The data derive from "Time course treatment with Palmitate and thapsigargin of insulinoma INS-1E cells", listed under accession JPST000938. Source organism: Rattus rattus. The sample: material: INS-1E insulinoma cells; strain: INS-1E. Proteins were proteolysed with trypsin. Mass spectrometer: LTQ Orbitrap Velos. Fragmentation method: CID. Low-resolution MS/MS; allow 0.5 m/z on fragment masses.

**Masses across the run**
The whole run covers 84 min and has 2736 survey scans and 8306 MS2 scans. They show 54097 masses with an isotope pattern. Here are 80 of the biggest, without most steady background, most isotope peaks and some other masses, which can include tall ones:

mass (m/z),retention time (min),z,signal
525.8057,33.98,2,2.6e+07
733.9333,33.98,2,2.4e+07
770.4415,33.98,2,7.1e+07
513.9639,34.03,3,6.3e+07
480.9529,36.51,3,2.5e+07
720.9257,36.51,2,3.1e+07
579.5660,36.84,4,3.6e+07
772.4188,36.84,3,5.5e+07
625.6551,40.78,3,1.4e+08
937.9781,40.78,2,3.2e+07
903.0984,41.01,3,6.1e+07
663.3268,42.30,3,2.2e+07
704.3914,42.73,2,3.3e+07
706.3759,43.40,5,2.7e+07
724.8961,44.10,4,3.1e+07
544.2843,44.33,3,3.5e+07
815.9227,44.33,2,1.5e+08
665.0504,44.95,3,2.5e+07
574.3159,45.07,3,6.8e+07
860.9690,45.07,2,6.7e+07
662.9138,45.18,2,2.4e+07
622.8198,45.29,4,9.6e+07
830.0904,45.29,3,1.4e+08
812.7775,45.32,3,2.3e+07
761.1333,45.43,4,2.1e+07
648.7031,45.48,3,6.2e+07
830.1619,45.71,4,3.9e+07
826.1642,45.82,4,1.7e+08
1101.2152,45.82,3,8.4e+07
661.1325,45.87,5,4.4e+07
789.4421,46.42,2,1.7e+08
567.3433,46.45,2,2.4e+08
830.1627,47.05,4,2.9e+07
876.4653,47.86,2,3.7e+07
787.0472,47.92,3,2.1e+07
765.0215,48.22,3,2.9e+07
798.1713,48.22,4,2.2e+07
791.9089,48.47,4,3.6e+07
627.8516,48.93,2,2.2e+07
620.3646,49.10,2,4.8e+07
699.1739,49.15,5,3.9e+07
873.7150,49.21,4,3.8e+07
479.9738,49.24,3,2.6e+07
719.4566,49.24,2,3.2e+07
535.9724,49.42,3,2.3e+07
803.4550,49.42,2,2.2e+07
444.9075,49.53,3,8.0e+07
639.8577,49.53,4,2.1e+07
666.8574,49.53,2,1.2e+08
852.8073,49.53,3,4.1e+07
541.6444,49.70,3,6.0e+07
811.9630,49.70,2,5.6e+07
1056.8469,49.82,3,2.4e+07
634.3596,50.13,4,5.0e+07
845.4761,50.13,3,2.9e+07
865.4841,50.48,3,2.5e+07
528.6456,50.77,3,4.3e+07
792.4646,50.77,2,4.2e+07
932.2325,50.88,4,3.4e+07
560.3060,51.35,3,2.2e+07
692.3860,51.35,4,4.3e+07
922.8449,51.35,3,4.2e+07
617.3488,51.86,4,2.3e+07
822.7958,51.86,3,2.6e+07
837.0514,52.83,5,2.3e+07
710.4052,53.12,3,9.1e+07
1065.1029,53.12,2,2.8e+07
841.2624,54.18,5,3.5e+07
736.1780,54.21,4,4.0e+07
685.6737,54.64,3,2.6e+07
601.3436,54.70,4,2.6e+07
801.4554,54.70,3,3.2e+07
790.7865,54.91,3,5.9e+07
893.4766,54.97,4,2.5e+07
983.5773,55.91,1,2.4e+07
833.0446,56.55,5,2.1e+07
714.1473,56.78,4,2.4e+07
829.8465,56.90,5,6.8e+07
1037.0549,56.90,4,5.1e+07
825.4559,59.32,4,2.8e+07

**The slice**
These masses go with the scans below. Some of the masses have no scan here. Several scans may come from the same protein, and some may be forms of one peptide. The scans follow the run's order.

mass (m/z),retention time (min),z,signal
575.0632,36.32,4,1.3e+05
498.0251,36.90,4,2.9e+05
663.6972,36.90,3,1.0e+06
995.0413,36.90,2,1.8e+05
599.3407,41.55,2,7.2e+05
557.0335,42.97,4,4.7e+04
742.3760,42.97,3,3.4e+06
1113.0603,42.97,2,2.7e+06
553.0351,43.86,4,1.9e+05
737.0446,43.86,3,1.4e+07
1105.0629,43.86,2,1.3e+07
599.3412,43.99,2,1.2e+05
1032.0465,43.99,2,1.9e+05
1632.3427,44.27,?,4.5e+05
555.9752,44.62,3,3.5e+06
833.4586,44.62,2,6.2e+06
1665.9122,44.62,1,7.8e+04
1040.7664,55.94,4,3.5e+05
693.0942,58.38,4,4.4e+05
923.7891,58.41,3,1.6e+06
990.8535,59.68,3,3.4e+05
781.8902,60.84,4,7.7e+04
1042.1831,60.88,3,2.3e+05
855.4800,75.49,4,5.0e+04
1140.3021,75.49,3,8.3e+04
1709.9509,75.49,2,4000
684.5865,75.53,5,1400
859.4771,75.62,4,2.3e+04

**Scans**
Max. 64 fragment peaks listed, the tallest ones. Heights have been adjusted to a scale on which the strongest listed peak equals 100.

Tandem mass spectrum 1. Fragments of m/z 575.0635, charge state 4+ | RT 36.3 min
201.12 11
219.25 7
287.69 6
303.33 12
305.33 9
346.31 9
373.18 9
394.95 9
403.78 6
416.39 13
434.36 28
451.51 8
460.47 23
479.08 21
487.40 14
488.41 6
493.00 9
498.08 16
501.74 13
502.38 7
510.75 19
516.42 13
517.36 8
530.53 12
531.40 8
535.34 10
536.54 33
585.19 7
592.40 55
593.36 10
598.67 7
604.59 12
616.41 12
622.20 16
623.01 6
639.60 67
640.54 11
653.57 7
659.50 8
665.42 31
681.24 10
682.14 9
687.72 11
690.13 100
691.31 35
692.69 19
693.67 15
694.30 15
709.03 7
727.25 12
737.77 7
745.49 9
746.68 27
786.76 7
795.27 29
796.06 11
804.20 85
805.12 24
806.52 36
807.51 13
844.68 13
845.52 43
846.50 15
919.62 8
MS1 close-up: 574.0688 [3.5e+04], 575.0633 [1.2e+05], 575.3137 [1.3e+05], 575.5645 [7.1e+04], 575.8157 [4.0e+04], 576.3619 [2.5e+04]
Proposed sequence: [iTRAQ8plex]-ETGVDLTK[iTRAQ8plex]D[Dehydrated]NM[Oxidation]ALQR
Confidence: 70%
Alternative assignments: [iTRAQ8plex]-ETGVDLT[Dehydrated]K[iTRAQ8plex]DNM[Oxidation]ALQR - 15%; other - 15%
Too few site-determining ions to place the modification firmly.
From: Stress-70 protein, mitochondrial (Hspa9, P48721, Rattus norvegicus)
Matched peaks (top candidate):
201.12 11 unassigned
219.25 7 unassigned
287.69 6 unassigned
303.33 12 y2
305.33 9 unassigned
346.31 9 unassigned
373.18 9 unassigned
394.95 9 unassigned
403.78 6 b5²⁺
416.39 13 y3
434.36 28 b1
451.51 8 unassigned
460.47 23 y9³⁺ or b6²⁺
479.08 21 unassigned
487.40 14 y4
488.41 6 y4 M+1
493.00 9 unassigned
498.08 16 unassigned
501.74 13 unassigned
502.38 7 unassigned
510.75 19 unassigned
516.42 13 unassigned
517.36 8 unassigned
530.53 12 unassigned
531.40 8 unassigned
535.34 10 b2
536.54 33 y11³⁺
585.19 7 unassigned
592.40 55 b3
593.36 10 b3 M+1
598.67 7 unassigned
604.59 12 unassigned
616.41 12 unassigned
622.20 16 unassigned
623.01 6 unassigned
639.60 67 y8²⁺
640.54 11 unassigned
653.57 7 unassigned
659.50 8 unassigned
665.42 31 unassigned
681.24 10 unassigned
682.14 9 unassigned
687.72 11 unassigned
690.13 100 y9²⁺
691.31 35 unassigned
692.69 19 unassigned
693.67 15 unassigned
694.30 15 unassigned
709.03 7 unassigned
727.25 12 b8²⁺
737.77 7 unassigned
745.49 9 unassigned
746.68 27 y10²⁺
786.76 7 unassigned
795.27 29 unassigned
796.06 11 unassigned
804.20 85 y11²⁺
805.12 24 unassigned
806.52 36 b5
807.51 13 b5 M+1
844.68 13 unassigned
845.52 43 y7
846.50 15 y7 M+1
919.62 8 b6

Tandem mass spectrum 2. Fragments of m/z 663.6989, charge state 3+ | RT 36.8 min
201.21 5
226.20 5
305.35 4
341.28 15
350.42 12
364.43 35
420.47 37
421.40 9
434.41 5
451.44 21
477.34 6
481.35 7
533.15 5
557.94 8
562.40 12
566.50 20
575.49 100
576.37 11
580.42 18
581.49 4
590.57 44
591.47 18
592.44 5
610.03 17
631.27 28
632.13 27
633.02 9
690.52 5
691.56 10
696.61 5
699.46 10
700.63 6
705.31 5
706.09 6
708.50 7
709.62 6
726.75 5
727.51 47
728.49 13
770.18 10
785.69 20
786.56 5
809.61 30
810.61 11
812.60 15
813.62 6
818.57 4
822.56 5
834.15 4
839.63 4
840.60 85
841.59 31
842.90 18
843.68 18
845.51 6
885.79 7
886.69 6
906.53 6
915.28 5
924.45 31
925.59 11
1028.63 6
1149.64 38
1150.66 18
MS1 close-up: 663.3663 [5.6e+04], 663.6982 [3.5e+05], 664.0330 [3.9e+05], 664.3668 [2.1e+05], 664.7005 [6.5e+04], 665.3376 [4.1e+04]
Proposed sequence: [iTRAQ8plex]-N[Deamidated]GLHLPQDTQEK[iTRAQ8plex]
Confidence: 85%
Alternative assignments: other - 15%
From: Thimet oligopeptidase (Thop1, P24155, Rattus norvegicus)
Matched peaks:
201.21 5 unassigned
226.20 5 y1²⁺
305.35 4 unassigned
341.28 15 unassigned
350.42 12 unassigned
364.43 35 b4²⁺
420.47 37 b1
421.40 9 b1 M+1
434.41 5 y1-NH3
451.44 21 y1
477.34 6 b2
481.35 7 unassigned
533.15 5 unassigned
557.94 8 unassigned
562.40 12 a3 or y2-H2O
566.50 20 y7-H2O²⁺
575.49 100 y7²⁺
576.37 11 unassigned
580.42 18 y2
581.49 4 y2 M+1
590.57 44 b3 or b8²⁺
591.47 18 unassigned
592.44 5 unassigned
610.03 17 unassigned
631.27 28 unassigned
632.13 27 unassigned
633.02 9 unassigned
690.52 5 y3-H2O
691.56 10 y9-H2O²⁺ or y3-NH3
696.61 5 b10-H2O²⁺
699.46 10 a4
700.63 6 unassigned
705.31 5 unassigned
706.09 6 unassigned
708.50 7 y3
709.62 6 unassigned
726.75 5 unassigned
727.51 47 b4
728.49 13 b4 M+1
770.18 10 b11²⁺
785.69 20 y11²⁺
786.56 5 unassigned
809.61 30 y4
810.61 11 y4 M+1
812.60 15 a5
813.62 6 unassigned
818.57 4 unassigned
822.56 5 b5-H2O
834.15 4 unassigned
839.63 4 unassigned
840.60 85 b5
841.59 31 b5 M+1
842.90 18 unassigned
843.68 18 unassigned
845.51 6 unassigned
885.79 7 unassigned
886.69 6 unassigned
906.53 6 y5-H2O
915.28 5 unassigned
924.45 31 y5
925.59 11 y5 M+1
1028.63 6 unassigned
1149.64 38 y7
1150.66 18 y7 M+1

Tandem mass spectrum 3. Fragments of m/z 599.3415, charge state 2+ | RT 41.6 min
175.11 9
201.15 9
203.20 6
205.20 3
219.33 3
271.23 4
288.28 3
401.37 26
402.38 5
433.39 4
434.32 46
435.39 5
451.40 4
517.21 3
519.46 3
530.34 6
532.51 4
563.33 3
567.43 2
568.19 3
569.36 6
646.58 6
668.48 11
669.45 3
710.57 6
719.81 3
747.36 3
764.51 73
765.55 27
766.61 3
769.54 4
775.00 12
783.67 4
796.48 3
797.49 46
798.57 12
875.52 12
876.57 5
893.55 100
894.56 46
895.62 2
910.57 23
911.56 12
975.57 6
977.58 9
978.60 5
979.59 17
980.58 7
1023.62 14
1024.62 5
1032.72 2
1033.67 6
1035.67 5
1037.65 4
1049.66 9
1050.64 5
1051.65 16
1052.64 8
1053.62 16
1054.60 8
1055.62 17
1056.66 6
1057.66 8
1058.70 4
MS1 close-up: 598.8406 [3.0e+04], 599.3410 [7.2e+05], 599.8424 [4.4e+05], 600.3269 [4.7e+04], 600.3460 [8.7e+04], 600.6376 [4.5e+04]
Proposed sequence: [iTRAQ8plex]-EYAEIIR
Confidence: 90%
From: E2 ubiquitin-conjugating enzyme (Ube2r2, B2RZ96, Rattus norvegicus)
Matched peaks:
175.11 9 y1
201.15 9 unassigned
203.20 6 unassigned
205.20 3 unassigned
219.33 3 unassigned
271.23 4 y2-NH3
288.28 3 y2
401.37 26 y3
402.38 5 y3 M+1
433.39 4 unassigned
434.32 46 b1
435.39 5 b1 M+1
451.40 4 unassigned
517.21 3 unassigned
519.46 3 unassigned
530.34 6 y4
532.51 4 unassigned
563.33 3 unassigned
567.43 2 unassigned
568.19 3 unassigned
569.36 6 a2
646.58 6 unassigned
668.48 11 b3
669.45 3 b3 M+1
710.57 6 unassigned
719.81 3 unassigned
747.36 3 unassigned
764.51 73 y6
765.55 27 y6 M+1
766.61 3 unassigned
769.54 4 unassigned
775.00 12 unassigned
783.67 4 unassigned
796.48 3 unassigned
797.49 46 b4
798.57 12 b4 M+1
875.52 12 unassigned
876.57 5 unassigned
893.55 100 unassigned
894.56 46 unassigned
895.62 2 unassigned
910.57 23 b5
911.56 12 b5 M+1
975.57 6 unassigned
977.58 9 unassigned
978.60 5 unassigned
979.59 17 unassigned
980.58 7 unassigned
1023.62 14 b6
1024.62 5 b6 M+1
1032.72 2 unassigned
1033.67 6 unassigned
1035.67 5 unassigned
1037.65 4 unassigned
1049.66 9 unassigned
1050.64 5 unassigned
1051.65 16 unassigned
1052.64 8 unassigned
1053.62 16 unassigned
1054.60 8 unassigned
1055.62 17 unassigned
1056.66 6 unassigned
1057.66 8 unassigned
1058.70 4 unassigned

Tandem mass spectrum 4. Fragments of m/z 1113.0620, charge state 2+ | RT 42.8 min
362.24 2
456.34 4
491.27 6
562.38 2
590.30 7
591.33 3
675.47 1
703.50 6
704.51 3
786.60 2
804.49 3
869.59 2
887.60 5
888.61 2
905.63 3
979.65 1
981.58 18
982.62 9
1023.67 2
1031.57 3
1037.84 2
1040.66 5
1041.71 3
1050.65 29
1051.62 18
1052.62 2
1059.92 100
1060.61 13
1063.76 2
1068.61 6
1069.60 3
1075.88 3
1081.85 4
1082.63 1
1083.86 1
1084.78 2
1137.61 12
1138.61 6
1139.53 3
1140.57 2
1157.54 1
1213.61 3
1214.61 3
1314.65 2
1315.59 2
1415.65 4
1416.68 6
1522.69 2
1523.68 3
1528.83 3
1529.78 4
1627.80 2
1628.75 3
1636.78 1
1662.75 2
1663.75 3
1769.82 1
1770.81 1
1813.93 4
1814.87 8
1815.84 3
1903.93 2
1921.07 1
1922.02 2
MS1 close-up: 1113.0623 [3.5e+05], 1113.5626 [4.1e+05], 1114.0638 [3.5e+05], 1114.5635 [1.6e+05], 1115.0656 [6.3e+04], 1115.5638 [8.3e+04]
Proposed sequence: [iTRAQ8plex]-GEVITTYC[Carbamidomethyl]P[Oxidation]ANNEPIAR
Confidence: 70%
Alternative assignments: other - 30%
From: Alpha-aminoadipic semialdehyde dehydrogenase (Aldh7a1, Q64057, Rattus norvegicus), if the peptide is right
Matched peaks:
362.24 2 b1
456.34 4 y4
491.27 6 b2
562.38 2 a3
590.30 7 b3
591.33 3 b3 M+1
675.47 1 unassigned
703.50 6 b4
704.51 3 b4 M+1
786.60 2 unassigned
804.49 3 b5
869.59 2 unassigned
887.60 5 b6-H2O
888.61 2 b6-H2O M+1
905.63 3 b6
979.65 1 unassigned
981.58 18 unassigned
982.62 9 unassigned
1023.67 2 unassigned
1031.57 3 unassigned
1037.84 2 unassigned
1040.66 5 a7
1041.71 3 unassigned
1050.65 29 b7-H2O
1051.62 18 b7-H2O M+1
1052.62 2 unassigned
1059.92 100 unassigned
1060.61 13 unassigned
1063.76 2 unassigned
1068.61 6 b7
1069.60 3 b7 M+1
1075.88 3 unassigned
1081.85 4 unassigned
1082.63 1 unassigned
1083.86 1 unassigned
1084.78 2 unassigned
1137.61 12 unassigned
1138.61 6 unassigned
1139.53 3 unassigned
1140.57 2 unassigned
1157.54 1 unassigned
1213.61 3 unassigned
1214.61 3 unassigned
1314.65 2 unassigned
1315.59 2 unassigned
1415.65 4 unassigned
1416.68 6 unassigned
1522.69 2 y13
1523.68 3 y13 M+1
1528.83 3 unassigned
1529.78 4 unassigned
1627.80 2 unassigned
1628.75 3 unassigned
1636.78 1 unassigned
1662.75 2 unassigned
1663.75 3 unassigned
1769.82 1 b13
1770.81 1 b13 M+1
1813.93 4 unassigned
1814.87 8 unassigned
1815.84 3 unassigned
1903.93 2 unassigned
1921.07 1 unassigned
1922.02 2 unassigned

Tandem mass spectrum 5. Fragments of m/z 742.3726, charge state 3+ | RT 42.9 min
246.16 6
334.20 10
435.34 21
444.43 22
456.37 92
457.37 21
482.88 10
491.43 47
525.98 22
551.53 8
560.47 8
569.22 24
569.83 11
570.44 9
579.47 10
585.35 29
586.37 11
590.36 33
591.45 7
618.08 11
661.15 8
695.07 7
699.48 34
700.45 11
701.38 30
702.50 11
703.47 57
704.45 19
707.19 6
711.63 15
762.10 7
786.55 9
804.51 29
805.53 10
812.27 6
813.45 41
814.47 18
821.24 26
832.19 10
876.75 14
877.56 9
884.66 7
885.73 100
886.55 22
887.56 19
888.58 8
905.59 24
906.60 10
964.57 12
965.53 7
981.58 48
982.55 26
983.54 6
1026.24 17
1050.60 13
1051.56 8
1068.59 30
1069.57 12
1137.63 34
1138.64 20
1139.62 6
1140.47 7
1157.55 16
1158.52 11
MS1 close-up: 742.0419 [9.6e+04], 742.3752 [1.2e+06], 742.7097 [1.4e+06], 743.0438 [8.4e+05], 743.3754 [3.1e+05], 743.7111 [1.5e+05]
Proposed sequence: [iTRAQ8plex]-GEVITTYC[Carbamidomethyl]P[Oxidation]ANNEPIAR
Confidence: 85%
Alternative assignments: other - 15%
From: Alpha-aminoadipic semialdehyde dehydrogenase (Aldh7a1, Q64057, Rattus norvegicus)
Matched peaks:
246.16 6 y2
334.20 10 a1
435.34 21 unassigned
444.43 22 unassigned
456.37 92 y4
457.37 21 y4 M+1
482.88 10 unassigned
491.43 47 b2
525.98 22 unassigned
551.53 8 unassigned
560.47 8 unassigned
569.22 24 unassigned
569.83 11 unassigned
570.44 9 unassigned
579.47 10 y10²⁺
585.35 29 y5
586.37 11 y5 M+1
590.36 33 b3
591.45 7 b3 M+1
618.08 11 unassigned
661.15 8 y11²⁺
695.07 7 unassigned
699.48 34 y6
700.45 11 y6 M+1
701.38 30 unassigned
702.50 11 unassigned
703.47 57 b4
704.45 19 b4 M+1
707.19 6 b10²⁺
711.63 15 y12²⁺
762.10 7 y13²⁺
786.55 9 b5-H2O
804.51 29 b5
805.53 10 b5 M+1
812.27 6 unassigned
813.45 41 y7
814.47 18 y7 M+1
821.24 26 b12²⁺
832.19 10 unassigned
876.75 14 unassigned
877.56 9 unassigned
884.66 7 y8
885.73 100 b13²⁺
886.55 22 unassigned
887.56 19 unassigned
888.58 8 unassigned
905.59 24 b6
906.60 10 b6 M+1
964.57 12 unassigned
965.53 7 unassigned
981.58 48 b15-H2O²⁺
982.55 26 unassigned
983.54 6 unassigned
1026.24 17 b16²⁺
1050.60 13 b7-H2O
1051.56 8 b7-H2O M+1
1068.59 30 b7
1069.57 12 b7 M+1
1137.63 34 unassigned
1138.64 20 unassigned
1139.62 6 unassigned
1140.47 7 y10-NH3
1157.55 16 y10
1158.52 11 y10 M+1

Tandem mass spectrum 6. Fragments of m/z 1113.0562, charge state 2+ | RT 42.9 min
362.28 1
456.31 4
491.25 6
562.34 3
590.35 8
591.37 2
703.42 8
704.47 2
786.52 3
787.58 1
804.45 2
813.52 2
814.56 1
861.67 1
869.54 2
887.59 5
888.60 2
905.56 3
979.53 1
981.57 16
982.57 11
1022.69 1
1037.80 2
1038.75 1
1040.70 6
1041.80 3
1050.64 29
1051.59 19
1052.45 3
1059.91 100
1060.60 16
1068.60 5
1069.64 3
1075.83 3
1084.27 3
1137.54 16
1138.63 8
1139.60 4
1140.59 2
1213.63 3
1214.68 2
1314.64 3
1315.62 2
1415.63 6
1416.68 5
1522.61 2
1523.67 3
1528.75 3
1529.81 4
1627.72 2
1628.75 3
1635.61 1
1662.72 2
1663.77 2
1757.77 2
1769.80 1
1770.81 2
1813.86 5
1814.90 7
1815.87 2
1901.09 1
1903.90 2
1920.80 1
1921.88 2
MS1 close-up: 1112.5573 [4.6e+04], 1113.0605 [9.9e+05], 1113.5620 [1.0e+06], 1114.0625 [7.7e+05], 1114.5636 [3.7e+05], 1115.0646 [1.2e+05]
The same neutral mass as scan 5, at another charge and at about the same time. The peaks in common include scan 5's b2, b3, b4, b5, b6, b7, y4 and y7.
Proposed sequence: [iTRAQ8plex]-GEVITTYC[Carbamidomethyl]P[Oxidation]ANNEPIAR
Confidence: 70%
Alternative assignments: other - 30%
From: Alpha-aminoadipic semialdehyde dehydrogenase (Aldh7a1, Q64057, Rattus norvegicus), if the peptide is right
Matched peaks:
362.28 1 b1
456.31 4 y4
491.25 6 b2
562.34 3 a3
590.35 8 b3
591.37 2 b3 M+1
703.42 8 b4
704.47 2 b4 M+1
786.52 3 b5-H2O
787.58 1 b5-H2O M+1
804.45 2 b5
813.52 2 y7
814.56 1 unassigned
861.67 1 unassigned
869.54 2 unassigned
887.59 5 b6-H2O
888.60 2 b6-H2O M+1
905.56 3 b6
979.53 1 y9-H2O
981.57 16 unassigned
982.57 11 unassigned
1022.69 1 unassigned
1037.80 2 unassigned
1038.75 1 unassigned
1040.70 6 a7
1041.80 3 unassigned
1050.64 29 b7-H2O
1051.59 19 b7-H2O M+1
1052.45 3 unassigned
1059.91 100 unassigned
1060.60 16 unassigned
1068.60 5 b7
1069.64 3 b7 M+1
1075.83 3 unassigned
1084.27 3 unassigned
1137.54 16 unassigned
1138.63 8 unassigned
1139.60 4 unassigned
1140.59 2 unassigned
1213.63 3 unassigned
1214.68 2 unassigned
1314.64 3 unassigned
1315.62 2 unassigned
1415.63 6 unassigned
1416.68 5 unassigned
1522.61 2 unassigned
1523.67 3 unassigned
1528.75 3 unassigned
1529.81 4 unassigned
1627.72 2 unassigned
1628.75 3 unassigned
1635.61 1 unassigned
1662.72 2 unassigned
1663.77 2 unassigned
1757.77 2 unassigned
1769.80 1 b13
1770.81 2 b13 M+1
1813.86 5 unassigned
1814.90 7 unassigned
1815.87 2 unassigned
1901.09 1 unassigned
1903.90 2 unassigned
1920.80 1 unassigned
1921.88 2 unassigned

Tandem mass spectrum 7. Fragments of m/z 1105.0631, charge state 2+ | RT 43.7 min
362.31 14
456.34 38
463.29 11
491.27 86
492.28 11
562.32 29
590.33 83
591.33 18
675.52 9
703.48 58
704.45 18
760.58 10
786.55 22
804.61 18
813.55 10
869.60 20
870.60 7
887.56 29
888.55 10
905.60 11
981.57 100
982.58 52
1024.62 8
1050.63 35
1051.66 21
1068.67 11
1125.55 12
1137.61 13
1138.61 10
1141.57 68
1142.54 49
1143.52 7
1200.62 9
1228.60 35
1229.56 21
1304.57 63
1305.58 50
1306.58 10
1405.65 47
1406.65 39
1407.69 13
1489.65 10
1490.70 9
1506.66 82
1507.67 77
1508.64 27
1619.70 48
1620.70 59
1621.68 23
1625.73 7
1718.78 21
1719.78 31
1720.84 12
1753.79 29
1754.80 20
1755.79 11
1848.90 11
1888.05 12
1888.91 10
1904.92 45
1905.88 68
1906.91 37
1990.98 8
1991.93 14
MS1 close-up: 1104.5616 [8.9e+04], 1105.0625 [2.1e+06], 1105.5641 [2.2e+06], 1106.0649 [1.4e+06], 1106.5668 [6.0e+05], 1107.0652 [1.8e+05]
Compared with scan 5, this peptide measures about 15.98 Da lighter. Recurring here: scan 5's b2, b3, b5, b6, b7, y4 and y7. Shifted by that mass: scan 5's y10 to 1141.57.
Proposed sequence: [iTRAQ8plex]-GEVITTYC[Carbamidomethyl]PANNEPIAR
Confidence: 99%
From: Alpha-aminoadipic semialdehyde dehydrogenase (Aldh7a1, Q64057, Rattus norvegicus)
Matched peaks:
362.31 14 b1
456.34 38 y4
463.29 11 a2
491.27 86 b2
492.28 11 b2 M+1
562.32 29 a3
590.33 83 b3
591.33 18 b3 M+1
675.52 9 a4
703.48 58 b4 or y12²⁺
704.45 18 unassigned
760.58 10 unassigned
786.55 22 b5-H2O
804.61 18 b5
813.55 10 y7
869.60 20 unassigned
870.60 7 unassigned
887.56 29 b6-H2O
888.55 10 b6-H2O M+1
905.60 11 b6
981.57 100 y9
982.58 52 y9 M+1
1024.62 8 unassigned
1050.63 35 b7-H2O
1051.66 21 b7-H2O M+1
1068.67 11 b7
1125.55 12 unassigned
1137.61 13 unassigned
1138.61 10 unassigned
1141.57 68 y10
1142.54 49 y10 M+1
1143.52 7 unassigned
1200.62 9 a8
1228.60 35 b8
1229.56 21 b8 M+1
1304.57 63 y11
1305.58 50 y11 M+1
1306.58 10 unassigned
1405.65 47 y12
1406.65 39 y12 M+1
1407.69 13 unassigned
1489.65 10 y13-NH3
1490.70 9 y13-NH3 M+1
1506.66 82 y13
1507.67 77 y13 M+1
1508.64 27 unassigned
1619.70 48 y14
1620.70 59 y14 M+1
1621.68 23 unassigned
1625.73 7 unassigned
1718.78 21 y15
1719.78 31 unassigned
1720.84 12 unassigned
1753.79 29 b13
1754.80 20 b13 M+1
1755.79 11 unassigned
1848.90 11 unassigned
1888.05 12 unassigned
1888.91 10 unassigned
1904.92 45 unassigned
1905.88 68 unassigned
1906.91 37 unassigned
1990.98 8 unassigned
1991.93 14 unassigned

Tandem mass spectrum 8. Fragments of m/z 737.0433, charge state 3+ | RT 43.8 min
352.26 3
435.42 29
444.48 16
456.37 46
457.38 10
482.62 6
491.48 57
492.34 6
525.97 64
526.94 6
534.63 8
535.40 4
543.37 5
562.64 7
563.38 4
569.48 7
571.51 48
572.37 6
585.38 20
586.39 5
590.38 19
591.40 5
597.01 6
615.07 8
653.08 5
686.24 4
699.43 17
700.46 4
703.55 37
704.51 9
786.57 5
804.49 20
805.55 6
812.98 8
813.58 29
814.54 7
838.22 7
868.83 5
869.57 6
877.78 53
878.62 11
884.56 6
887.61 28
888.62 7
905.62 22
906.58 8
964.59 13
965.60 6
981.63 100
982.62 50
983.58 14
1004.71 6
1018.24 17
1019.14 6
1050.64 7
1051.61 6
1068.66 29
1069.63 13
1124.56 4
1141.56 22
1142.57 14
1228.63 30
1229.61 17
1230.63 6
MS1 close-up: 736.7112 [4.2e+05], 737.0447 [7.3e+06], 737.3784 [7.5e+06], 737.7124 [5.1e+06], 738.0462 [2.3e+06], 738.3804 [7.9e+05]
The same neutral mass as scan 7, at another charge and at about the same time. Shared peaks include that scan's b5, b6, b7, b8, y4, y7, y9 and y10.
Proposed sequence: [iTRAQ8plex]-GEVITTYC[Carbamidomethyl]PANNEPIAR
Confidence: 99%
From: Alpha-aminoadipic semialdehyde dehydrogenase (Aldh7a1, Q64057, Rattus norvegicus)
Matched peaks:
352.26 3 unassigned
435.42 29 unassigned
444.48 16 unassigned
456.37 46 y4
457.38 10 y4 M+1
482.62 6 unassigned
491.48 57 y9²⁺
492.34 6 unassigned
525.97 64 unassigned
526.94 6 unassigned
534.63 8 unassigned
535.40 4 unassigned
543.37 5 unassigned
562.64 7 unassigned
563.38 4 unassigned
569.48 7 unassigned
571.51 48 y10²⁺
572.37 6 unassigned
585.38 20 y5
586.39 5 y5 M+1
590.38 19 b3
591.40 5 b3 M+1
597.01 6 unassigned
615.07 8 b8²⁺
653.08 5 y11²⁺
686.24 4 unassigned
699.43 17 y6
700.46 4 y6 M+1
703.55 37 y12²⁺ or b4
704.51 9 unassigned
786.57 5 b5-H2O
804.49 20 b5
805.55 6 b5 M+1
812.98 8 b12²⁺
813.58 29 y7
814.54 7 y7 M+1
838.22 7 unassigned
868.83 5 unassigned
869.57 6 unassigned
877.78 53 b13²⁺
878.62 11 unassigned
884.56 6 y8
887.61 28 b6-H2O
888.62 7 b6-H2O M+1
905.62 22 b6
906.58 8 b6 M+1
964.59 13 y9-NH3
965.60 6 y9-NH3 M+1
981.63 100 y9
982.62 50 unassigned
983.58 14 unassigned
1004.71 6 unassigned
1018.24 17 b16²⁺
1019.14 6 unassigned
1050.64 7 b7-H2O
1051.61 6 b7-H2O M+1
1068.66 29 b7
1069.63 13 b7 M+1
1124.56 4 y10-NH3
1141.56 22 y10
1142.57 14 y10 M+1
1228.63 30 b8
1229.61 17 b8 M+1
1230.63 6 unassigned

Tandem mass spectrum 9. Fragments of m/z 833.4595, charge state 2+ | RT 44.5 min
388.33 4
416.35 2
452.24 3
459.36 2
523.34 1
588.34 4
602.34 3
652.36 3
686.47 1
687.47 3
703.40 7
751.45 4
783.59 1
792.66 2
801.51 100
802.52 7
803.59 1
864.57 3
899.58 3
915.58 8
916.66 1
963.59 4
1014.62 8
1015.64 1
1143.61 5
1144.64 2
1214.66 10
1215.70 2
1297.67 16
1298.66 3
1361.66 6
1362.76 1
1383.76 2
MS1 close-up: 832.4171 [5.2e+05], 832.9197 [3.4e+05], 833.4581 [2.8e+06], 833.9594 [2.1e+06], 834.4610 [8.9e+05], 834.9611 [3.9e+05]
Proposed sequence: [iTRAQ8plex]-M[Oxidation]AEVLVTGEQLR
Confidence: 99%
From: DEP domain containing MTOR-interacting protein (Deptor, A0A8I6AIZ7, Rattus norvegicus)
Matched peaks:
388.33 4 unassigned
416.35 2 y3
452.24 3 b1
459.36 2 unassigned
523.34 1 b2
588.34 4 unassigned
602.34 3 y5
652.36 3 b3
686.47 1 unassigned
687.47 3 unassigned
703.40 7 y6
751.45 4 b4
783.59 1 unassigned
792.66 2 unassigned
801.51 100 unassigned
802.52 7 unassigned
803.59 1 unassigned
864.57 3 b5
899.58 3 unassigned
915.58 8 y8
916.66 1 y8 M+1
963.59 4 b6
1014.62 8 y9
1015.64 1 y9 M+1
1143.61 5 y10
1144.64 2 y10 M+1
1214.66 10 y11
1215.70 2 y11 M+1
1297.67 16 unassigned
1298.66 3 unassigned
1361.66 6 b10-NH3
1362.76 1 b10-NH3 M+1
1383.76 2 unassigned

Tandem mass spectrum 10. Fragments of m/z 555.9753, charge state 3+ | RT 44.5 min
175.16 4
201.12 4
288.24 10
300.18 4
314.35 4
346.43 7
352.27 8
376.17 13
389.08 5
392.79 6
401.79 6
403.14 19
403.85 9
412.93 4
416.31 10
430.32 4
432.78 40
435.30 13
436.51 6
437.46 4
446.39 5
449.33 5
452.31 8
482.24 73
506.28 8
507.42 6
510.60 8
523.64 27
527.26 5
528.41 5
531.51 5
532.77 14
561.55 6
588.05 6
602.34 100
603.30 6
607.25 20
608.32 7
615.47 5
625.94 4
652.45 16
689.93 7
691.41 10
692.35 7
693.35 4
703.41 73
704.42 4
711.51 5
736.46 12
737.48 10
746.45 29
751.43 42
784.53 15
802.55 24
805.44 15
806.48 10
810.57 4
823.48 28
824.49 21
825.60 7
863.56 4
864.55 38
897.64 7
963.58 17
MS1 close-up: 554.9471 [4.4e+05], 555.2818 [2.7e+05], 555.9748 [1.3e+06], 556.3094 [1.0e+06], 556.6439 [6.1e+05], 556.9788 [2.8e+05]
Same neutral mass as scan 9, at another charge and at about the same time. The peaks in common include that scan's b1, b3, b4, b5, b6, y3, y5 and y6.
Proposed sequence: [iTRAQ8plex]-M[Oxidation]AEVLVTGEQLR
Confidence: 99%
From: DEP domain containing MTOR-interacting protein (Deptor, A0A8I6AIZ7, Rattus norvegicus)
Matched peaks:
175.16 4 y1
201.12 4 unassigned
288.24 10 y2
300.18 4 unassigned
314.35 4 unassigned
346.43 7 unassigned
352.27 8 y6²⁺
376.17 13 unassigned
389.08 5 unassigned
392.79 6 unassigned
401.79 6 y7²⁺
403.14 19 unassigned
403.85 9 unassigned
412.93 4 unassigned
416.31 10 y3
430.32 4 unassigned
432.78 40 b5²⁺
435.30 13 unassigned
436.51 6 unassigned
437.46 4 unassigned
446.39 5 unassigned
449.33 5 unassigned
452.31 8 b1
482.24 73 b6²⁺
506.28 8 unassigned
507.42 6 unassigned
510.60 8 unassigned
523.64 27 unassigned
527.26 5 unassigned
528.41 5 unassigned
531.51 5 unassigned
532.77 14 b7²⁺
561.55 6 b8²⁺
588.05 6 unassigned
602.34 100 y5
603.30 6 y5 M+1
607.25 20 unassigned
608.32 7 unassigned
615.47 5 unassigned
625.94 4 b9²⁺
652.45 16 b3
689.93 7 b10²⁺
691.41 10 unassigned
692.35 7 unassigned
693.35 4 unassigned
703.41 73 y6
704.42 4 y6 M+1
711.51 5 unassigned
736.46 12 unassigned
737.48 10 unassigned
746.45 29 b11²⁺
751.43 42 b4
784.53 15 unassigned
802.55 24 y7
805.44 15 unassigned
806.48 10 unassigned
810.57 4 unassigned
823.48 28 unassigned
824.49 21 unassigned
825.60 7 unassigned
863.56 4 unassigned
864.55 38 b5
897.64 7 unassigned
963.58 17 b6

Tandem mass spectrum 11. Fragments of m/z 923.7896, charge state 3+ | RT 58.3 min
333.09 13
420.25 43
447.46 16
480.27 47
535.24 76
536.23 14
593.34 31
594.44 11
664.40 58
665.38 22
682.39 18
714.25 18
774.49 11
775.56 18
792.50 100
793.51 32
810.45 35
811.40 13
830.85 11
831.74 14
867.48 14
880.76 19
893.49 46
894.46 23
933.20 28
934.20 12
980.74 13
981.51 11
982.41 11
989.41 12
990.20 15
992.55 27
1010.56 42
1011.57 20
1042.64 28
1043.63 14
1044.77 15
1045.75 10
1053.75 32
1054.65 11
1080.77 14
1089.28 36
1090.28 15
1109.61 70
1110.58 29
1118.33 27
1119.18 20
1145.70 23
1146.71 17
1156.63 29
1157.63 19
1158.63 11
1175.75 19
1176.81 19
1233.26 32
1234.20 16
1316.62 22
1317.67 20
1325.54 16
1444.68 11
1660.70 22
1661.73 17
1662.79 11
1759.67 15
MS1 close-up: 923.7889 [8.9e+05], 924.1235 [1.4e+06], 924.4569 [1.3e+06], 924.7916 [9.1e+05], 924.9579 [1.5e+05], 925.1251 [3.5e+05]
Proposed sequence: [iTRAQ8plex]-DDFQTVVSEQC[Carbamidomethyl]NHLQAIFASR
Confidence: 99%
From: Glypican 4 (Gpc4, Q642B0, Rattus norvegicus)
Matched peaks:
333.09 13 y3 or y6²⁺
420.25 43 b1
447.46 16 unassigned
480.27 47 y4
535.24 76 b2
536.23 14 b2 M+1
593.34 31 y5
594.44 11 y5 M+1
664.40 58 y6
665.38 22 y6 M+1
682.39 18 b3
714.25 18 unassigned
774.49 11 y7-H2O
775.56 18 unassigned
792.50 100 y7
793.51 32 y7 M+1
810.45 35 b4
811.40 13 b4 M+1
830.85 11 y14²⁺
831.74 14 unassigned
867.48 14 unassigned
880.76 19 y15²⁺
893.49 46 b5-H2O
894.46 23 unassigned
933.20 28 b13²⁺
934.20 12 unassigned
980.74 13 y17²⁺ or b14-H2O²⁺
981.51 11 unassigned
982.41 11 unassigned
989.41 12 b14²⁺
990.20 15 unassigned
992.55 27 b6-H2O
1010.56 42 b6
1011.57 20 b6 M+1
1042.64 28 y9
1043.63 14 y9 M+1
1044.77 15 y18²⁺ or b15-H2O²⁺
1045.75 10 unassigned
1053.75 32 b15²⁺
1054.65 11 unassigned
1080.77 14 unassigned
1089.28 36 b16²⁺
1090.28 15 unassigned
1109.61 70 b7
1110.58 29 b7 M+1
1118.33 27 y19²⁺
1119.18 20 unassigned
1145.70 23 b17²⁺
1146.71 17 unassigned
1156.63 29 y10
1157.63 19 y10 M+1
1158.63 11 unassigned
1175.75 19 y20²⁺
1176.81 19 unassigned
1233.26 32 unassigned
1234.20 16 unassigned
1316.62 22 y11
1317.67 20 y11 M+1
1325.54 16 b9
1444.68 11 y12
1660.70 22 y14
1661.73 17 y14 M+1
1662.79 11 unassigned
1759.67 15 unassigned

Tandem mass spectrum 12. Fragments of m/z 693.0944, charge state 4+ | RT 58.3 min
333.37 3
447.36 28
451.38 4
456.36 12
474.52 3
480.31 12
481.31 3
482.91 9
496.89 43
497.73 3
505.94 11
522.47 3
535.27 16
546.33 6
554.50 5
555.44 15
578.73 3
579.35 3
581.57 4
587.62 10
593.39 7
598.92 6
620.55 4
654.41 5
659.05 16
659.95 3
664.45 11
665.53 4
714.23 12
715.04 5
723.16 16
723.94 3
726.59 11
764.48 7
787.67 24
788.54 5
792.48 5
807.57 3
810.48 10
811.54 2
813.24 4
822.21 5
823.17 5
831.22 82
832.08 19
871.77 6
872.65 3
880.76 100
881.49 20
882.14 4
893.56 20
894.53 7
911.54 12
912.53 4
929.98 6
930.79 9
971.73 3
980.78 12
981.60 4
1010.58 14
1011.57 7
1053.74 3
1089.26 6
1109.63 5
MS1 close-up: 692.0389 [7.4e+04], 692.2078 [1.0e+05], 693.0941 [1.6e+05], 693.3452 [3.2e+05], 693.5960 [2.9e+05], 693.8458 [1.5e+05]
The same neutral mass as scan 11, at another charge and at about the same time. Recurring here: that scan's b7, b15²⁺, b16²⁺, y4, y5, y6, y14²⁺ and y15²⁺.
Proposed sequence: [iTRAQ8plex]-DDFQTVVSEQC[Carbamidomethyl]NHLQAIFASR
Confidence: 99%
From: Glypican 4 (Gpc4, Q642B0, Rattus norvegicus)
Matched peaks:
333.37 3 unassigned
447.36 28 unassigned
451.38 4 unassigned
456.36 12 b5²⁺
474.52 3 unassigned
480.31 12 y4
481.31 3 y4 M+1
482.91 9 unassigned
496.89 43 unassigned
497.73 3 unassigned
505.94 11 b6²⁺
522.47 3 unassigned
535.27 16 b2
546.33 6 unassigned
554.50 5 unassigned
555.44 15 b7²⁺
578.73 3 unassigned
579.35 3 unassigned
581.57 4 unassigned
587.62 10 y15³⁺
593.39 7 y5
598.92 6 unassigned
620.55 4 unassigned
654.41 5 a3
659.05 16 y11²⁺
659.95 3 unassigned
664.45 11 y6
665.53 4 y6 M+1
714.23 12 unassigned
715.04 5 unassigned
723.16 16 y12²⁺
723.94 3 unassigned
726.59 11 unassigned
764.48 7 unassigned
787.67 24 y13²⁺
788.54 5 unassigned
792.48 5 unassigned
807.57 3 b11²⁺
810.48 10 b4
811.54 2 b4 M+1
813.24 4 unassigned
822.21 5 unassigned
823.17 5 unassigned
831.22 82 y14²⁺
832.08 19 unassigned
871.77 6 unassigned
872.65 3 unassigned
880.76 100 y15²⁺
881.49 20 unassigned
882.14 4 unassigned
893.56 20 b5-H2O
894.53 7 unassigned
911.54 12 b5
912.53 4 b5 M+1
929.98 6 y16²⁺
930.79 9 unassigned
971.73 3 unassigned
980.78 12 y17²⁺ or b14-H2O²⁺
981.60 4 unassigned
1010.58 14 b6
1011.57 7 b6 M+1
1053.74 3 b15²⁺
1089.26 6 b16²⁺
1109.63 5 b7

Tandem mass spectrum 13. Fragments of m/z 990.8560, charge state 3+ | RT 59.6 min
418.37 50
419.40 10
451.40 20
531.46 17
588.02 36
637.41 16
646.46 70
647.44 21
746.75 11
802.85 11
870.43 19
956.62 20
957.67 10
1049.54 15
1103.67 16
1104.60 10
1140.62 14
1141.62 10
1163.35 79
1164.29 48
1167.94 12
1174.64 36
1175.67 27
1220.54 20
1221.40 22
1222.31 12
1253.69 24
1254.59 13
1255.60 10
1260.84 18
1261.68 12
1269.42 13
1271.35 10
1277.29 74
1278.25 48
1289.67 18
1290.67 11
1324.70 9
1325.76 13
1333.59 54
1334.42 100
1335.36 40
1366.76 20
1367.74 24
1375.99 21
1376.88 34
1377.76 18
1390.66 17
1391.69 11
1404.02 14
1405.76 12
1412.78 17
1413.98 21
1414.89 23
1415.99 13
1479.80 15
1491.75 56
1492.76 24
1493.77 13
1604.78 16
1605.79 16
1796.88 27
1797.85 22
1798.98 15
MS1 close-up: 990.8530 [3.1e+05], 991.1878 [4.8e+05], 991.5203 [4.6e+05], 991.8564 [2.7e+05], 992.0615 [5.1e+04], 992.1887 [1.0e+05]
Proposed sequence: [iTRAQ8plex]-ILDSSC[Carbamidomethyl]C[Carbamidomethyl]LLITTDAFYRGEK[iTRAQ8plex]
Confidence: 99%
From: Propionate--CoA ligase (Acss2, A0A8I6GJ11, Rattus norvegicus)
Matched peaks:
418.37 50 b1
419.40 10 b1 M+1
451.40 20 y1
531.46 17 b2
588.02 36 y7²⁺
637.41 16 y3
646.46 70 b3
647.44 21 b3 M+1
746.75 11 y10²⁺ or y16³⁺
802.85 11 y11²⁺
870.43 19 unassigned
956.62 20 y5
957.67 10 y5 M+1
1049.54 15 unassigned
1103.67 16 y6
1104.60 10 y6 M+1
1140.62 14 b7
1141.62 10 b7 M+1
1163.35 79 y17²⁺
1164.29 48 unassigned
1167.94 12 b17²⁺
1174.64 36 y7
1175.67 27 y7 M+1
1220.54 20 y18²⁺
1221.40 22 unassigned
1222.31 12 unassigned
1253.69 24 b8
1254.59 13 b8 M+1
1255.60 10 unassigned
1260.84 18 b19²⁺
1261.68 12 unassigned
1269.42 13 unassigned
1271.35 10 unassigned
1277.29 74 y19²⁺
1278.25 48 unassigned
1289.67 18 y8
1290.67 11 y8 M+1
1324.70 9 unassigned
1325.76 13 unassigned
1333.59 54 unassigned
1334.42 100 unassigned
1335.36 40 unassigned
1366.76 20 b9
1367.74 24 unassigned
1375.99 21 unassigned
1376.88 34 unassigned
1377.76 18 unassigned
1390.66 17 y9
1391.69 11 y9 M+1
1404.02 14 unassigned
1405.76 12 unassigned
1412.78 17 unassigned
1413.98 21 unassigned
1414.89 23 unassigned
1415.99 13 unassigned
1479.80 15 b10
1491.75 56 y10
1492.76 24 y10 M+1
1493.77 13 unassigned
1604.78 16 y11
1605.79 16 y11 M+1
1796.88 27 b13
1797.85 22 b13 M+1
1798.98 15 unassigned

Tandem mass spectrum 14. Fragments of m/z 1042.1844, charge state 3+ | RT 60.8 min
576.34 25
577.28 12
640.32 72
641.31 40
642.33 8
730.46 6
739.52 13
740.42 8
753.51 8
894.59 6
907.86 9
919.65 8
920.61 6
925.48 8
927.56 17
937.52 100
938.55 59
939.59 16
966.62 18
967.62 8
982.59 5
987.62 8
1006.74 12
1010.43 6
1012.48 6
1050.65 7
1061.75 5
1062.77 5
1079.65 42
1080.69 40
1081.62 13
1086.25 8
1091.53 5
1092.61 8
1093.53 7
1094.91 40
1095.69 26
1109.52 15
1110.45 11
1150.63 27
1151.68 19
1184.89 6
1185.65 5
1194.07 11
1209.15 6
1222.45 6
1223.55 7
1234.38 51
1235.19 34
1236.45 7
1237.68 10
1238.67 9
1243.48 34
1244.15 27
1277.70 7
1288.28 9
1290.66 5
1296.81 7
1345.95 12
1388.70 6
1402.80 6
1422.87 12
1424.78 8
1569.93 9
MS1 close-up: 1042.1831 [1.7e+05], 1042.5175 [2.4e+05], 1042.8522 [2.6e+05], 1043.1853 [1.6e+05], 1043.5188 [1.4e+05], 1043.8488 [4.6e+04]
Proposed sequence: [iTRAQ8plex]-TTFVNVIASGQFNEDM[Oxidation]IPTVGFNM[Oxidation]R
Confidence: 99%
From: Similar to ADP-ribosylation factor-like 10B (Predicted) (Arl8a, A6ICE2, Rattus norvegicus)
Matched peaks:
576.34 25 unassigned
577.28 12 unassigned
640.32 72 y5
641.31 40 unassigned
642.33 8 unassigned
730.46 6 unassigned
739.52 13 y6
740.42 8 y6 M+1
753.51 8 b4
894.59 6 unassigned
907.86 9 unassigned
919.65 8 unassigned
920.61 6 unassigned
925.48 8 unassigned
927.56 17 unassigned
937.52 100 y8
938.55 59 y8 M+1
939.59 16 unassigned
966.62 18 b6
967.62 8 b6 M+1
982.59 5 unassigned
987.62 8 unassigned
1006.74 12 unassigned
1010.43 6 unassigned
1012.48 6 unassigned
1050.65 7 y9
1061.75 5 b7-H2O
1062.77 5 unassigned
1079.65 42 b7
1080.69 40 unassigned
1081.62 13 unassigned
1086.25 8 unassigned
1091.53 5 unassigned
1092.61 8 unassigned
1093.53 7 unassigned
1094.91 40 b17²⁺
1095.69 26 unassigned
1109.52 15 unassigned
1110.45 11 unassigned
1150.63 27 b8
1151.68 19 b8 M+1
1184.89 6 unassigned
1185.65 5 unassigned
1194.07 11 b19²⁺
1209.15 6 unassigned
1222.45 6 unassigned
1223.55 7 unassigned
1234.38 51 b20-H2O²⁺
1235.19 34 unassigned
1236.45 7 unassigned
1237.68 10 b9
1238.67 9 b9 M+1
1243.48 34 b20²⁺
1244.15 27 unassigned
1277.70 7 b10-NH3
1288.28 9 unassigned
1290.66 5 unassigned
1296.81 7 unassigned
1345.95 12 unassigned
1388.70 6 unassigned
1402.80 6 unassigned
1422.87 12 b11
1424.78 8 unassigned
1569.93 9 b12

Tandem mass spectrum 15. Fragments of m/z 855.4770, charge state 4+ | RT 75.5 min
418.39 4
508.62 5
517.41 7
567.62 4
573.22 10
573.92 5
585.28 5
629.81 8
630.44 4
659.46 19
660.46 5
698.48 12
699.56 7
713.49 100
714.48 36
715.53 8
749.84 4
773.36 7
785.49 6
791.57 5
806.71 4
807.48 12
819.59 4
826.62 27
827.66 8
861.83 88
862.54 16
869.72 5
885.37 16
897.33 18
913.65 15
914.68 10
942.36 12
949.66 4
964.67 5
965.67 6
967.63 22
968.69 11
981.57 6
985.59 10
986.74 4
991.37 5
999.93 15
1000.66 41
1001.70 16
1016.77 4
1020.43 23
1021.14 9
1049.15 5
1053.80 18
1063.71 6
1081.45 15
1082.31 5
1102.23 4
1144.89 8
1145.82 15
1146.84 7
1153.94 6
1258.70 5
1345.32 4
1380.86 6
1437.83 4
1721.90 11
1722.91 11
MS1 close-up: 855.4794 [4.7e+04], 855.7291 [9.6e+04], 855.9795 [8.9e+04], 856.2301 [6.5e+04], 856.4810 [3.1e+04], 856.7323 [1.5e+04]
Proposed sequence: [iTRAQ8plex]-LVAAPLFELYDNAPGYGPIISSLPQLLSR
Confidence: 99%
From: Cleavage and polyadenylation specificity factor subunit 5 (Nudt21, Q4KM65, Rattus norvegicus)
Matched peaks:
418.39 4 b1
508.62 5 unassigned
517.41 7 b2
567.62 4 unassigned
573.22 10 unassigned
573.92 5 unassigned
585.28 5 unassigned
629.81 8 unassigned
630.44 4 unassigned
659.46 19 b4
660.46 5 b4 M+1
698.48 12 unassigned
699.56 7 unassigned
713.49 100 y6
714.48 36 y6 M+1
715.53 8 unassigned
749.84 4 unassigned
773.36 7 unassigned
785.49 6 unassigned
791.57 5 unassigned
806.71 4 unassigned
807.48 12 unassigned
819.59 4 unassigned
826.62 27 y7
827.66 8 y7 M+1
861.83 88 b13²⁺
862.54 16 unassigned
869.72 5 b6
885.37 16 y17²⁺
897.33 18 unassigned
913.65 15 y8
914.68 10 y8 M+1
942.36 12 y18²⁺
949.66 4 unassigned
964.67 5 unassigned
965.67 6 unassigned
967.63 22 unassigned
968.69 11 unassigned
981.57 6 unassigned
985.59 10 unassigned
986.74 4 unassigned
991.37 5 unassigned
999.93 15 y19²⁺
1000.66 41 y9
1001.70 16 y9 M+1
1016.77 4 b7
1020.43 23 b16²⁺
1021.14 9 unassigned
1049.15 5 unassigned
1053.80 18 unassigned
1063.71 6 unassigned
1081.45 15 y20²⁺
1082.31 5 unassigned
1102.23 4 unassigned
1144.89 8 b19-H2O²⁺
1145.82 15 b8
1146.84 7 b8 M+1
1153.94 6 b19²⁺
1258.70 5 b9
1345.32 4 unassigned
1380.86 6 unassigned
1437.83 4 unassigned
1721.90 11 b13
1722.91 11 b13 M+1

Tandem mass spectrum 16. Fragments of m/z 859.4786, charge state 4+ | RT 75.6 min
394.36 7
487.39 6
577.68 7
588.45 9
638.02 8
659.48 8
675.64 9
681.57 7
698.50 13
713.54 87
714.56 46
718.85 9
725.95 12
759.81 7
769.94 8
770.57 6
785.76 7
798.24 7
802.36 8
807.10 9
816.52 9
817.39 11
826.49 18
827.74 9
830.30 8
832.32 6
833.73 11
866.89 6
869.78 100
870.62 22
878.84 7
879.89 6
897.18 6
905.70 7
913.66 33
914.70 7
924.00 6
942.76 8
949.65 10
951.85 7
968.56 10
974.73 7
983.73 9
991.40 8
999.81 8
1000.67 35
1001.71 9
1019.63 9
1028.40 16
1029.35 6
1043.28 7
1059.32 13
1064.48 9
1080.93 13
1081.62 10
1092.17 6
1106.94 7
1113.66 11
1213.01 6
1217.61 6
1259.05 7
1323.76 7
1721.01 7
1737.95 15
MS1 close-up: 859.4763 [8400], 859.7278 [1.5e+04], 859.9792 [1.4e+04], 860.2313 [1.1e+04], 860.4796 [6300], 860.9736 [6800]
Proposed sequence: unassigned

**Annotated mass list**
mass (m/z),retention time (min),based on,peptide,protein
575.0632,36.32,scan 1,[iTRAQ8plex]-ETGVDLTK[iTRAQ8plex]D[Dehydrated]NM[Oxidation]ALQR (site uncertain),Hspa9
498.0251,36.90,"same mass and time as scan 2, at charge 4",[iTRAQ8plex]-N[Deamidated]GLHLPQDTQEK[iTRAQ8plex],Thop1
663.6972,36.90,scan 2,[iTRAQ8plex]-N[Deamidated]GLHLPQDTQEK[iTRAQ8plex],Thop1
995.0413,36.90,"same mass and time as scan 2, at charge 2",[iTRAQ8plex]-N[Deamidated]GLHLPQDTQEK[iTRAQ8plex],Thop1
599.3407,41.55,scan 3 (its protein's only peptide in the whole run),[iTRAQ8plex]-EYAEIIR,Ube2r2 (rests on one peptide)
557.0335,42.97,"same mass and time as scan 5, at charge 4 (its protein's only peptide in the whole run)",[iTRAQ8plex]-GEVITTYC[Carbamidomethyl]P[Oxidation]ANNEPIAR,Aldh7a1 (rests on one peptide)
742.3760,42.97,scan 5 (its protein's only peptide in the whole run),[iTRAQ8plex]-GEVITTYC[Carbamidomethyl]P[Oxidation]ANNEPIAR,Aldh7a1 (rests on one peptide)
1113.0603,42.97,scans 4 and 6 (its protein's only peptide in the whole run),[iTRAQ8plex]-GEVITTYC[Carbamidomethyl]P[Oxidation]ANNEPIAR (uncertain),"Aldh7a1, if the peptide is right (rests on one peptide)"
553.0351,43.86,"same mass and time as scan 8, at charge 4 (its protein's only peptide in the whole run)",[iTRAQ8plex]-GEVITTYC[Carbamidomethyl]PANNEPIAR,Aldh7a1 (rests on one peptide)
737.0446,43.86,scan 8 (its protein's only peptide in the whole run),[iTRAQ8plex]-GEVITTYC[Carbamidomethyl]PANNEPIAR,Aldh7a1 (rests on one peptide)
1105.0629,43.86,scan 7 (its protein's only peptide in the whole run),[iTRAQ8plex]-GEVITTYC[Carbamidomethyl]PANNEPIAR,Aldh7a1 (rests on one peptide)
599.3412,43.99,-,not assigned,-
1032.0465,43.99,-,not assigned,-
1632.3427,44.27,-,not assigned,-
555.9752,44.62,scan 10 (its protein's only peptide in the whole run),[iTRAQ8plex]-M[Oxidation]AEVLVTGEQLR,Deptor (rests on one peptide)
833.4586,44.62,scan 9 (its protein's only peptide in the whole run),[iTRAQ8plex]-M[Oxidation]AEVLVTGEQLR,Deptor (rests on one peptide)
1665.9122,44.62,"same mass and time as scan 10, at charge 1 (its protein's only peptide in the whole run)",[iTRAQ8plex]-M[Oxidation]AEVLVTGEQLR,Deptor (rests on one peptide)
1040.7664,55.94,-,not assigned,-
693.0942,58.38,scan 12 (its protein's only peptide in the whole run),[iTRAQ8plex]-DDFQTVVSEQC[Carbamidomethyl]NHLQAIFASR,Gpc4 (rests on one peptide)
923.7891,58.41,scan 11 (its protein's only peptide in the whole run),[iTRAQ8plex]-DDFQTVVSEQC[Carbamidomethyl]NHLQAIFASR,Gpc4 (rests on one peptide)
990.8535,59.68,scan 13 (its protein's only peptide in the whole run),[iTRAQ8plex]-ILDSSC[Carbamidomethyl]C[Carbamidomethyl]LLITTDAFYRGEK[iTRAQ8plex],Acss2 (rests on one peptide)
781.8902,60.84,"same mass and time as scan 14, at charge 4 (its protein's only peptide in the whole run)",[iTRAQ8plex]-TTFVNVIASGQFNEDM[Oxidation]IPTVGFNM[Oxidation]R,Arl8a (rests on one peptide)
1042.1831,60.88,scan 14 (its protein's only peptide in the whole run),[iTRAQ8plex]-TTFVNVIASGQFNEDM[Oxidation]IPTVGFNM[Oxidation]R,Arl8a (rests on one peptide)
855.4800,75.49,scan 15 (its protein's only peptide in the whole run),[iTRAQ8plex]-LVAAPLFELYDNAPGYGPIISSLPQLLSR,Nudt21 (rests on one peptide)
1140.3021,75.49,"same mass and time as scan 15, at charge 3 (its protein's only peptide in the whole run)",[iTRAQ8plex]-LVAAPLFELYDNAPGYGPIISSLPQLLSR,Nudt21 (rests on one peptide)
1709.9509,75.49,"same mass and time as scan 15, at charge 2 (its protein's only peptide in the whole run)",[iTRAQ8plex]-LVAAPLFELYDNAPGYGPIISSLPQLLSR,Nudt21 (rests on one peptide)
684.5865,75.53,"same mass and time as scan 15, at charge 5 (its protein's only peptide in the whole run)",[iTRAQ8plex]-LVAAPLFELYDNAPGYGPIISSLPQLLSR,Nudt21 (rests on one peptide)
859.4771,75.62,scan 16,not assigned,-